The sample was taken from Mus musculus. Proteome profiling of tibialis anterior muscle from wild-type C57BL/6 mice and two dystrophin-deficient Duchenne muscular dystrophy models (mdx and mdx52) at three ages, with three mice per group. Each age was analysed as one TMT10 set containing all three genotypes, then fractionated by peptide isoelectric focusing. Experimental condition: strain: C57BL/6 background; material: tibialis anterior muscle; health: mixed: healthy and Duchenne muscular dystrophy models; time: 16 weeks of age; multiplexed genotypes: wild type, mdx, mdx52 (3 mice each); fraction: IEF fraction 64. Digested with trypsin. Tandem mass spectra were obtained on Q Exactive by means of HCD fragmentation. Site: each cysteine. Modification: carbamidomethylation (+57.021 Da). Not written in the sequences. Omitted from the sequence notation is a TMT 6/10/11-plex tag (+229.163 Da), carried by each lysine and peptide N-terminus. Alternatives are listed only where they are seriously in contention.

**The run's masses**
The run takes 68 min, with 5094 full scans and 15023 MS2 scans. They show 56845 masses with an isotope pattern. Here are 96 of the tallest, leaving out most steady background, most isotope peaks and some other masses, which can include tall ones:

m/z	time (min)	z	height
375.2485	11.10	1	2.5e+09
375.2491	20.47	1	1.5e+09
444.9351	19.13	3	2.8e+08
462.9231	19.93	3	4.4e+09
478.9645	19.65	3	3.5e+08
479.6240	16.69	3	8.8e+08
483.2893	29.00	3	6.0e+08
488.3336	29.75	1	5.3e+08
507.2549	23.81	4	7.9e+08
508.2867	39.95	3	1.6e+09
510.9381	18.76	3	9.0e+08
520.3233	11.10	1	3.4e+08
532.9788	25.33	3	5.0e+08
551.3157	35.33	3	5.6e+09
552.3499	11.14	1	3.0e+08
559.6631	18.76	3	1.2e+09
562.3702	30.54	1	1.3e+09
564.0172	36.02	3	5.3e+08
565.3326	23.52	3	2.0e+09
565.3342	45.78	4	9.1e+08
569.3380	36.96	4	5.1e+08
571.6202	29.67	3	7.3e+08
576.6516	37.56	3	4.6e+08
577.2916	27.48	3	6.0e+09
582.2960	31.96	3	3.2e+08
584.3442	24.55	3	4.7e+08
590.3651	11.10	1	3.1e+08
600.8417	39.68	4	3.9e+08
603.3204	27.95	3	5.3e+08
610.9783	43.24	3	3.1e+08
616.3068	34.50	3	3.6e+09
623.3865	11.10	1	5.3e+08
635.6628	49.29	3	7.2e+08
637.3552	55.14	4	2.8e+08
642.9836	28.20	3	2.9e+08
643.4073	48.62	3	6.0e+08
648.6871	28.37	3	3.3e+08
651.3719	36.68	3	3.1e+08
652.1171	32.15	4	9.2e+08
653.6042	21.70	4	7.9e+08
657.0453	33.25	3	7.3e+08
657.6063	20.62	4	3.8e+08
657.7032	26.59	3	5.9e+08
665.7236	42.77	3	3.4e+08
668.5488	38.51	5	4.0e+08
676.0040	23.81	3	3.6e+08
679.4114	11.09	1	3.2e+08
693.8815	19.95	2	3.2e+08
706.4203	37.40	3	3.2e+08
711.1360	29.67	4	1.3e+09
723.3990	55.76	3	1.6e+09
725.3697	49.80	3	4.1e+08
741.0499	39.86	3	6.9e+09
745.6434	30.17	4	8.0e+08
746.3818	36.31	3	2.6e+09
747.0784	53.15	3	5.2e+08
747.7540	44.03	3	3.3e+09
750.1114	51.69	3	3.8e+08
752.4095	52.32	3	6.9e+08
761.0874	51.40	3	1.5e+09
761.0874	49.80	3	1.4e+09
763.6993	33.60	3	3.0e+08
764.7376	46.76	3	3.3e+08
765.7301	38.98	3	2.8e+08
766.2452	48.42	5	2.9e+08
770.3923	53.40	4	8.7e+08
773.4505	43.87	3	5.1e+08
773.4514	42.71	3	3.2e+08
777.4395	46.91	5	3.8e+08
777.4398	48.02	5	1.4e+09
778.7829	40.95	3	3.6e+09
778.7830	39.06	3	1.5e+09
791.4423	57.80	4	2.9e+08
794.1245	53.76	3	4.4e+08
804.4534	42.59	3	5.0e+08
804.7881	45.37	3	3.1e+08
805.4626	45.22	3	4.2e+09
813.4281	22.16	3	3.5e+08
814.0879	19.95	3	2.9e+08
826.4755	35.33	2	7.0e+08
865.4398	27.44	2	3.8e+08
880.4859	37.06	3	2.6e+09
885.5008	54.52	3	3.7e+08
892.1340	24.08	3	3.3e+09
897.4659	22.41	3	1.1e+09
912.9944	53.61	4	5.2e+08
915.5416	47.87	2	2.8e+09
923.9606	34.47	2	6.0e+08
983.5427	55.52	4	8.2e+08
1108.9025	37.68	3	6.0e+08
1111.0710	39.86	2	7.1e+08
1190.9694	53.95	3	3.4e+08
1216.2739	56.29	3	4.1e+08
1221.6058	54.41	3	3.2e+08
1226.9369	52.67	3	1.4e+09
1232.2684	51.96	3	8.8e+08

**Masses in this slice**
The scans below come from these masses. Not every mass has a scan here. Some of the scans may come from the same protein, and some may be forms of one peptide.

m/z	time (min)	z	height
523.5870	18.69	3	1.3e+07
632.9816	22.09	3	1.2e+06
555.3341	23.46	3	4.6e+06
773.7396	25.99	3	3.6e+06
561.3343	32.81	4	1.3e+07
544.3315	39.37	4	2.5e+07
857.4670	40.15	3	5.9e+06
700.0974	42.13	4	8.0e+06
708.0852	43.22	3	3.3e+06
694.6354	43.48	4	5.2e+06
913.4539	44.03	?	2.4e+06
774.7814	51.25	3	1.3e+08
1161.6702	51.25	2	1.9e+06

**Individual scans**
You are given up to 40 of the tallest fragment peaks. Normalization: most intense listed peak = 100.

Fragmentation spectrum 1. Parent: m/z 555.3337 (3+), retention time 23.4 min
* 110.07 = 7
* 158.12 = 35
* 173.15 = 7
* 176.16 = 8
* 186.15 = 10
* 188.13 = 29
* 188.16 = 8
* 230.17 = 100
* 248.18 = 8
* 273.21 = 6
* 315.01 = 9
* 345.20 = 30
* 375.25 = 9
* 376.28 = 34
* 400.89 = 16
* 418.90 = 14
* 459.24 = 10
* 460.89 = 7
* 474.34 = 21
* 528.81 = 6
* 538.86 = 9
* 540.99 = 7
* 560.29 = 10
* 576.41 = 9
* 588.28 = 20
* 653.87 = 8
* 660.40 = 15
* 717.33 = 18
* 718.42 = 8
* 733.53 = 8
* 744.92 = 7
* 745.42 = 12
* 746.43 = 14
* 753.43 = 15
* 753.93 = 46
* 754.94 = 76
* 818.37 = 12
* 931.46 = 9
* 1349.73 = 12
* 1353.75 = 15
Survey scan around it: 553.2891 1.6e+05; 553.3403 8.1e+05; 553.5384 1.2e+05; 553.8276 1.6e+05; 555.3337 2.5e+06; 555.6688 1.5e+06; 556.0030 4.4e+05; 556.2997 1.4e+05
Sequence: DNEETIKK
Chance of being right: 99%
Other contenders: none
Assignments:
230.17 cleaved tag
345.20 b1
376.28 y1
459.24 b2
474.34 y4^2
538.86 y5^2
560.29 a3
588.28 b3
660.40 y7^2
717.33 b4
733.53 y2
818.37 b5
931.46 b6

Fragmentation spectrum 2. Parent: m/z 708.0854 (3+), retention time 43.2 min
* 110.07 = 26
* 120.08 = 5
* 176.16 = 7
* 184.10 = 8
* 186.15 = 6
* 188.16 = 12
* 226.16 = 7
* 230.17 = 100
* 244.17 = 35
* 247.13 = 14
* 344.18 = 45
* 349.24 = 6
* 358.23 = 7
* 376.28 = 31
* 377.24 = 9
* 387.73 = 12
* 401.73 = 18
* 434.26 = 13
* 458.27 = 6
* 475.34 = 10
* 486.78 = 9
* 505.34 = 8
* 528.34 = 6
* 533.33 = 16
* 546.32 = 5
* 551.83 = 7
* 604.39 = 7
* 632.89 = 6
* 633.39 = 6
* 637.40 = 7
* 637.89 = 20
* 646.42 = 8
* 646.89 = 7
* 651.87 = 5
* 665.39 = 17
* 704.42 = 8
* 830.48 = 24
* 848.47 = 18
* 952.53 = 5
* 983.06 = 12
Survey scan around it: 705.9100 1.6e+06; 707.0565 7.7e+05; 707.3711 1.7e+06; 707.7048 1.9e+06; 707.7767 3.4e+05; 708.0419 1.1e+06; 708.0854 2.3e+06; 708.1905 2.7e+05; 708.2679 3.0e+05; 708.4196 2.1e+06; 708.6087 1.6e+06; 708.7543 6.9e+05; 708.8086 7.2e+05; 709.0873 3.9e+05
Sequence: FGVLSDSKPEEVK
Chance of being right: 99%
Other contenders: none
Assignments:
120.08 F immonium
230.17 cleaved tag
349.24 a1
376.28 y1
377.24 b1
434.26 b2
475.34 y2
505.34 a3
533.33 b3
604.39 y3
637.89 y7^2
646.42 b4
646.89 b8^2
830.48 y5
848.47 b6

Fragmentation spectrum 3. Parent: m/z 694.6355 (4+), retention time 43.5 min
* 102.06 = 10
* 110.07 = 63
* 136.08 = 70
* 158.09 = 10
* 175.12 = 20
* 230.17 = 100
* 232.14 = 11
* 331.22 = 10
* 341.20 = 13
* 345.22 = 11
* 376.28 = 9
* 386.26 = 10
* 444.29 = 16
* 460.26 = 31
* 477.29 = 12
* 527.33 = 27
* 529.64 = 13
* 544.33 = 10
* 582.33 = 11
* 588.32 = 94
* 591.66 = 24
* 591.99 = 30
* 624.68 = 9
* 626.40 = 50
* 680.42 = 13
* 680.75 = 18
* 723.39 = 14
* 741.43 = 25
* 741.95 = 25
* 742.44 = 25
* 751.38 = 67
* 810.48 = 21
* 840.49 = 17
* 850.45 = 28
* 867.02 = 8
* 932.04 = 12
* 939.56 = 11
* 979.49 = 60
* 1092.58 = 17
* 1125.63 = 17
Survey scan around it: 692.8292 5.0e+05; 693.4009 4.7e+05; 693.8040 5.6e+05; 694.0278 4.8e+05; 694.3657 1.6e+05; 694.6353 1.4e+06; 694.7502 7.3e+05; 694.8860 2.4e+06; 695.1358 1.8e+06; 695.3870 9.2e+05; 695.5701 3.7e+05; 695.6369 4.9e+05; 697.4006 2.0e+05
Sequence: TEQYVELHKGEVVDVM[Oxidation]VIGR
Chance of being right: 99%
Other contenders: none
Assignments:
102.06 E immonium
110.07 H immonium
136.08 Y immonium
158.09 y1-NH3
175.12 y1
230.17 cleaved tag
232.14 y2
331.22 b1
345.22 y3
444.29 y4
460.26 b2
527.33 y5-CH4SO
529.64 b9^3
544.33 internal KGE
588.32 b3
591.66 b11^3
591.99 b11^3 13C
624.68 b12^3
626.40 y6-CH4SO
723.39 a4
741.43 y7-CH4SO
751.38 b4
840.49 y8-CH4SO
850.45 b5
939.56 y9-CH4SO
979.49 b6
1092.58 b7
1125.63 y11-CH4SO

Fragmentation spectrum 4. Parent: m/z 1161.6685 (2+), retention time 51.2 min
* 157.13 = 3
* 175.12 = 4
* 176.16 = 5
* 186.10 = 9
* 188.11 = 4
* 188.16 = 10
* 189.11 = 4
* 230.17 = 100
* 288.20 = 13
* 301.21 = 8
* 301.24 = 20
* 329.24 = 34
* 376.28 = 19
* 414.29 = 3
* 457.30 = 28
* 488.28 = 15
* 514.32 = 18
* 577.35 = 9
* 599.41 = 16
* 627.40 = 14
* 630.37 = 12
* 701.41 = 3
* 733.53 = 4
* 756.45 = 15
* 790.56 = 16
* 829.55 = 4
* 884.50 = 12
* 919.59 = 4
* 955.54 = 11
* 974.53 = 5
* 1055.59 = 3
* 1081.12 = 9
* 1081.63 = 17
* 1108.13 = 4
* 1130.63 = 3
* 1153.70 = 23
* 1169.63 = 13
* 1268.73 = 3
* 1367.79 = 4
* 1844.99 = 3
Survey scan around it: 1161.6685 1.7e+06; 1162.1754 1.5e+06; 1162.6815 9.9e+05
Sequence: VQGLEQAVDSFEGKK
Chance of being right: 99%
Other contenders: none
Assignments:
230.17 cleaved tag
301.24 a1
329.24 b1
376.28 y1
457.30 b2
514.32 b3
599.41 a4
627.40 b4
733.53 y2
756.45 b5
790.56 y3
884.50 b6
919.59 y4
955.54 b7
1153.70 y6
1169.63 b9
1268.73 y7
1367.79 y8

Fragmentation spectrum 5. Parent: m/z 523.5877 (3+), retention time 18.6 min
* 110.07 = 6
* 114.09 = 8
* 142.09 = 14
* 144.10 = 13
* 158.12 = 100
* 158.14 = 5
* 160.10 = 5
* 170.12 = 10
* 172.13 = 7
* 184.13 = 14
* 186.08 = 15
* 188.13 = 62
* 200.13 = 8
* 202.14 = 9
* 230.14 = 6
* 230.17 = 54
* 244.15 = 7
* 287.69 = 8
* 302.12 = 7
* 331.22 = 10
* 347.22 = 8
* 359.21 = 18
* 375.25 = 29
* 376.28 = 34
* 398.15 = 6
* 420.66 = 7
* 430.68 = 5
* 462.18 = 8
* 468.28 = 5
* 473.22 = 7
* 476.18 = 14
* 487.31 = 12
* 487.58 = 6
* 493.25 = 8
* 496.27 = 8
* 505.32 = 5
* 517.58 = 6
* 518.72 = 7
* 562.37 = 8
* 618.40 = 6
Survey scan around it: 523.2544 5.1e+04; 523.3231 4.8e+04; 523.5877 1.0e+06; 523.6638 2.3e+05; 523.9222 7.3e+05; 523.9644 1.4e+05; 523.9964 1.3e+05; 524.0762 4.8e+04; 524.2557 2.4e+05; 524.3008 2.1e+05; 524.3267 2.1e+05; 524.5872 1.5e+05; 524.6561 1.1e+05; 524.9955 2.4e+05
Sequence: EHCEQLEK, carrying a calcium ion in place of two protons (+37.947 Da) at an undetermined site
Chance of being right: 90%
Other contenders: none
Assignments:
110.07 H immonium
230.17 cleaved tag
244.15 y2-H2O^2
331.22 a1
359.21 b1
376.28 y1
468.28 a2
476.18 b5^2
487.31 y2-H2O
496.27 b2
505.32 y2
517.58 p-H2O^3
618.40 y3

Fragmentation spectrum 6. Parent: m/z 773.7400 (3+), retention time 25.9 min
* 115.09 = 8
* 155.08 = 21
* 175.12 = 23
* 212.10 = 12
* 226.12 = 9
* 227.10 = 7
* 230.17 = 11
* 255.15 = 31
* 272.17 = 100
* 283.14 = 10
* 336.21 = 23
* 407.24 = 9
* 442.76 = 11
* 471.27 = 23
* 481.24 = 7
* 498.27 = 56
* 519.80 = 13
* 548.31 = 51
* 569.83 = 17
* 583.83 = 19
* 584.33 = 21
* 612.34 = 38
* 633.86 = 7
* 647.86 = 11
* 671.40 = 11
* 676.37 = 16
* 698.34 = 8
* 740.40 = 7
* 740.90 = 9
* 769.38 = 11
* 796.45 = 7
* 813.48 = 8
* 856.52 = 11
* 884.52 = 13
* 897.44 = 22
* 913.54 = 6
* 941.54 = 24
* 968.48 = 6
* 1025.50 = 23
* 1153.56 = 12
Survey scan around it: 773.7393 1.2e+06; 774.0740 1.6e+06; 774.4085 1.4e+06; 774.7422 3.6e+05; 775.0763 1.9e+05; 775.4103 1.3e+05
Sequence: LRGDAAAGPGAGAGAGAAAEPEPR
Chance of being right: 99%
Other contenders: none
Assignments:
155.08 internal GP
175.12 y1
212.10 internal GPG
226.12 internal AGP
227.10 internal EP
230.17 cleaved tag
255.15 y2-NH3
272.17 y2
283.14 internal AGPG
336.21 b4^2
407.24 b6^2
442.76 b7^2
471.27 b8^2
481.24 y4-NH3
498.27 y4
519.80 b9^2
548.31 b10^2
583.83 b11^2
584.33 b11^2 13C
612.34 b12^2
647.86 b13^2
671.40 b4
676.37 b14^2
698.34 y6
740.40 b16^2
740.90 b16^2 13C
769.38 y7
796.45 b6-NH3
813.48 b6
856.52 a7
884.52 b7
897.44 y9
913.54 a8
941.54 b8
968.48 y10
1025.50 y11
1153.56 y13

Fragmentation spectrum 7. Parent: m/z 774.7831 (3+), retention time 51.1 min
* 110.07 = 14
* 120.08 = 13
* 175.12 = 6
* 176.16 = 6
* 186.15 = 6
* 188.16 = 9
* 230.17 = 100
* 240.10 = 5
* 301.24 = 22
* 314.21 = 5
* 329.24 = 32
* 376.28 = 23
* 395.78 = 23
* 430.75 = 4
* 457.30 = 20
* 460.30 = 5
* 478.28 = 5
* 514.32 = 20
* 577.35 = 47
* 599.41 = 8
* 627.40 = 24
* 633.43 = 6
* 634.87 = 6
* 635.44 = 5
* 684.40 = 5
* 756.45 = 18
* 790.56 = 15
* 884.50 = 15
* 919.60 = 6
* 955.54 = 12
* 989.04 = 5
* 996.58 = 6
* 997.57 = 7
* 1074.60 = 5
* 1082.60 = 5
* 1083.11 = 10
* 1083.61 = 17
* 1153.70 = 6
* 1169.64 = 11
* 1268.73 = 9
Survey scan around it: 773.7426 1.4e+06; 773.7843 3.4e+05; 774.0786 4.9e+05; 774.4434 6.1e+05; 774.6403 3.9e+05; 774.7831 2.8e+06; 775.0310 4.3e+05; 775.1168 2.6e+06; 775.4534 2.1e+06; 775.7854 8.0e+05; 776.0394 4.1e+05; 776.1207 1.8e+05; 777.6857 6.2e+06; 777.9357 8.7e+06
Same neutral mass as scan 4, in a different charge state and at about the same time. The peaks in common include that scan's b6, b7, b9, y1, y3, y4, y6 and y7.
Sequence: VQGLEQAVDSFEGKK
Chance of being right: 99%
Other contenders: none
Assignments:
120.08 F immonium
230.17 cleaved tag
301.24 a1
329.24 b1
376.28 y1
395.78 y3^2
457.30 b2
460.30 y4^2
514.32 b3
577.35 y6^2
599.41 a4
627.40 b4
634.87 y7^2
684.40 y8^2
756.45 b5
790.56 y3
884.50 b6
919.60 y4
955.54 b7
989.04 y14-NH3^2
1153.70 y6
1169.64 b9
1268.73 y7

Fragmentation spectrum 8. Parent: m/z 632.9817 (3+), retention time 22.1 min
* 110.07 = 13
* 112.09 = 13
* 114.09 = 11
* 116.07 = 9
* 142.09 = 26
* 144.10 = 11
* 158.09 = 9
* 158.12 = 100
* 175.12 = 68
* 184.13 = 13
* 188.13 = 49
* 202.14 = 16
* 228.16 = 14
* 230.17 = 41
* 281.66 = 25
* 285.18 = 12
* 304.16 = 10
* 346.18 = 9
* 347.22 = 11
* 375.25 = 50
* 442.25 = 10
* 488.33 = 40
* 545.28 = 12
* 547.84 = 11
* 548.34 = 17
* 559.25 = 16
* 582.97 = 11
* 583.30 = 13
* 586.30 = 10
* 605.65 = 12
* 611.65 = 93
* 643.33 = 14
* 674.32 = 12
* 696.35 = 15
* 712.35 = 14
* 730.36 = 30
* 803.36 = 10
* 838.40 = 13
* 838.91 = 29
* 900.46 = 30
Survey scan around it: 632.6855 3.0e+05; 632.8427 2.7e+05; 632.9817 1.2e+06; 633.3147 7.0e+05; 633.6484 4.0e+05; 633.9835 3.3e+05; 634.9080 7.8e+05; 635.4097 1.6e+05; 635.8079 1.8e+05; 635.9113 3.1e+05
Sequence: M[Oxidation]EGSGSLGLEESGSRR
Chance of being right: 90%
Other contenders: none
Assignments:
112.09 R-NH3 immonium
158.09 y1-NH3
175.12 y1
230.17 cleaved tag
281.66 y5^2
346.18 y6^2
442.25 b2-CH4SO
545.28 y5-NH3
586.30 b4-CH4SO
611.65 p-CH4SO^3
643.33 b5-CH4SO
674.32 y6-NH3
696.35 y14^2
730.36 b6-CH4SO
803.36 y7-NH3
900.46 b8-CH4SO

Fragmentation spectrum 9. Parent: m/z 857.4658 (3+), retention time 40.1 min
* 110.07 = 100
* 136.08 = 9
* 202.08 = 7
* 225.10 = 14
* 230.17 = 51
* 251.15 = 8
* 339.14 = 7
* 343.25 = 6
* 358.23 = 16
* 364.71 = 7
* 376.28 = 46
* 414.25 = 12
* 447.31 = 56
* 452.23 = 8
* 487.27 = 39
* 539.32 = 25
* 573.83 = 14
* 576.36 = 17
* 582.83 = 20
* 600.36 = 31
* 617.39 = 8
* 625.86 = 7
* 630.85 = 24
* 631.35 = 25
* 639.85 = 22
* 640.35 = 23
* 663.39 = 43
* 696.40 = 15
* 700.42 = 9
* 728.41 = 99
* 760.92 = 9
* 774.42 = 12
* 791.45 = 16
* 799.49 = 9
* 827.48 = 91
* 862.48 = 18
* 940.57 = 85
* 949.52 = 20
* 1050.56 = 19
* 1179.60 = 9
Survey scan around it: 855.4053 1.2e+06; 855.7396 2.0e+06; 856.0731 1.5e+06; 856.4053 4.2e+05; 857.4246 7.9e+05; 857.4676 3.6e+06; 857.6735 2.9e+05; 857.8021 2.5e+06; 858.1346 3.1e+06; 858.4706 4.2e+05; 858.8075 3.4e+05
Sequence: QELQVLHSNLETSAQSEAK
Chance of being right: 99%
Other contenders: none
Assignments:
110.07 H immonium
202.08 internal SN
225.10 internal HS
230.17 cleaved tag
251.15 internal LH
339.14 internal HSN
358.23 b1
376.28 y1
447.31 y2
452.23 internal LHSN
487.27 b2
539.32 b7^2
573.83 b8-H2O^2
576.36 y3
582.83 b8^2
600.36 b3
630.85 b9-H2O^2
631.35 b9-H2O^2 13C
639.85 b9^2
640.35 b9^2 13C
663.39 y4
696.40 b10^2
700.42 a4
728.41 b4
760.92 b11^2
774.42 y5-NH3
791.45 y5
799.49 a5
827.48 b5
862.48 y6
940.57 b6
949.52 y7
1050.56 y8
1179.60 y9

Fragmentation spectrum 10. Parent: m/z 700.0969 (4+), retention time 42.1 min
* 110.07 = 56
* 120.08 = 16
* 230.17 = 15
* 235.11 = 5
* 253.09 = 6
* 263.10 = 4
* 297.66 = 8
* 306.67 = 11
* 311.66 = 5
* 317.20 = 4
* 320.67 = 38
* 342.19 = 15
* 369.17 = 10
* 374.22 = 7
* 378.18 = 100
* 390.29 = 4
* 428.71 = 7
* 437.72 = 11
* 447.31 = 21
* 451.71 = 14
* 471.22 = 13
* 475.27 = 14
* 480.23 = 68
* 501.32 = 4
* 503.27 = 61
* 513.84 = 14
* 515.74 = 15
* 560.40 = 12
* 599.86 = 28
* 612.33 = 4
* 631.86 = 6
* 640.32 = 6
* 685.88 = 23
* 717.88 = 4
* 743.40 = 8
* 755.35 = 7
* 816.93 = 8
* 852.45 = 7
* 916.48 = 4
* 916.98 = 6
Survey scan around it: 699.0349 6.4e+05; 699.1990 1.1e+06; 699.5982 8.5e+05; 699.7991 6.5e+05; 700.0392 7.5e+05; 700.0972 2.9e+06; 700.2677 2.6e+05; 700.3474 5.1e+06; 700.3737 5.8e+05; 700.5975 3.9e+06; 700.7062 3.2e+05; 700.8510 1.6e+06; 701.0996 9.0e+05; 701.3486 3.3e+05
Sequence: none found

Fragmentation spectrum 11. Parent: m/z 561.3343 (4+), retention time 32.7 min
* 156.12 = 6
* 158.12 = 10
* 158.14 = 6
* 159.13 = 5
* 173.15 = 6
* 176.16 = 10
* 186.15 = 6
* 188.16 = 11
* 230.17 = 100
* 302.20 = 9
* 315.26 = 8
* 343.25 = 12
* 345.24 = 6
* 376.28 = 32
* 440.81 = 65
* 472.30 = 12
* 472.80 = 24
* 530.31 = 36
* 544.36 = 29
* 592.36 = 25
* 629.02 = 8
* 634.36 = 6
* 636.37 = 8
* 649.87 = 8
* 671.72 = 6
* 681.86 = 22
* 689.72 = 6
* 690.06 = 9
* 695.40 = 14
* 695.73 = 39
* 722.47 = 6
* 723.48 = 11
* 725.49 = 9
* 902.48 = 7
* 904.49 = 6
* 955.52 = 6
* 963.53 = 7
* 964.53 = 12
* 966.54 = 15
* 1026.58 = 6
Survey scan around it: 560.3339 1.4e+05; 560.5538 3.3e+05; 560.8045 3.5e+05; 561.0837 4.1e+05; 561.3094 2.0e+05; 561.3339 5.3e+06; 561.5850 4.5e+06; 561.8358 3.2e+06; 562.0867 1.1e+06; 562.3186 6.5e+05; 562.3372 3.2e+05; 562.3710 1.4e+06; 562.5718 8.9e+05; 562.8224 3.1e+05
Sequence: LEKDDSTDFKK
Chance of being right: 99%
Other contenders: none
Assignments:
230.17 cleaved tag
315.26 a1
343.25 b1
376.28 y1
440.81 y3^2
472.30 b2
472.80 b4^2
530.31 b5^2
592.36 y6^2
649.87 y7^2
681.86 b8^2

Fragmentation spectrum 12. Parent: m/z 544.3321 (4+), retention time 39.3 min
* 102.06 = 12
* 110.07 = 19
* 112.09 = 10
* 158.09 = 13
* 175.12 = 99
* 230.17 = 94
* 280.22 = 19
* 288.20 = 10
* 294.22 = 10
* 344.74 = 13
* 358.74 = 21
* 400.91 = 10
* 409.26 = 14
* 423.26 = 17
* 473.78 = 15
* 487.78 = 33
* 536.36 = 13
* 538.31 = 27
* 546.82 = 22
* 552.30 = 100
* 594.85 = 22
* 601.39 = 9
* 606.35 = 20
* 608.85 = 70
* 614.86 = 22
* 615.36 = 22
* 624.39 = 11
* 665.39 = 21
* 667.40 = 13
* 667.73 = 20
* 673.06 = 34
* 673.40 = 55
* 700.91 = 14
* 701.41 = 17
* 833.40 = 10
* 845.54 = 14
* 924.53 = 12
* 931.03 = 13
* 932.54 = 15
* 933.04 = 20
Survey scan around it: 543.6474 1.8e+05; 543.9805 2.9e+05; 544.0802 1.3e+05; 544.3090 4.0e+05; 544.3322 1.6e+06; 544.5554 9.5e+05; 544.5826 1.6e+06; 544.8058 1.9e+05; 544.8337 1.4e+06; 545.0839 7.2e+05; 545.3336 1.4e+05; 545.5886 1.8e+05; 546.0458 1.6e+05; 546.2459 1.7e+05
Sequence: KEEEELIALKER
Chance of being right: 99%
Other contenders: none
Assignments:
102.06 E immonium
112.09 R-NH3 immonium
158.09 y1-NH3
175.12 y1
230.17 cleaved tag
294.22 b1^2
358.74 b2^2
423.26 b3^2
487.78 b4^2
536.36 y7^2
552.30 b5^2
608.85 b6^2
624.39 b10^3
665.39 b7^2
667.40 b11^3
667.73 b11^3 13C
700.91 b8^2
701.41 b8^2 13C
845.54 y5

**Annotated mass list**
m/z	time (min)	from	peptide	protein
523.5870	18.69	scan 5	EHCEQLEK with a calcium ion in place of two protons (+37.947 Da) (unlocalised)	Uqcrh
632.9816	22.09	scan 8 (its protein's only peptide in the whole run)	M[Oxidation]EGSGSLGLEESGSRR	Ppp1r8 (rests on one peptide)
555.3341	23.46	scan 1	DNEETIKK	Ak1
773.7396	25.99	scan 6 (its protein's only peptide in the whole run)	LRGDAAAGPGAGAGAGAAAEPEPR	Nxn (rests on one peptide)
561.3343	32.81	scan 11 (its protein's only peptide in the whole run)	LEKDDSTDFKK	Ppp1r12a (rests on one peptide)
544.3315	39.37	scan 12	KEEEELIALKER	Tnnt3
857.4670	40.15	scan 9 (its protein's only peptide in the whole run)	QELQVLHSNLETSAQSEAK	Hip1 (rests on one peptide)
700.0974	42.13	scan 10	no label	-
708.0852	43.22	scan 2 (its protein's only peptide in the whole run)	FGVLSDSKPEEVK	Nup153 (rests on one peptide)
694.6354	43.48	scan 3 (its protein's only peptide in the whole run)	TEQYVELHKGEVVDVM[Oxidation]VIGR	Gphn (rests on one peptide)
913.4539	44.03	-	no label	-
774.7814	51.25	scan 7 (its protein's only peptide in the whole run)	VQGLEQAVDSFEGKK	Bag3 (rests on one peptide)
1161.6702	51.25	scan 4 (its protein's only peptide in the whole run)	VQGLEQAVDSFEGKK	Bag3 (rests on one peptide)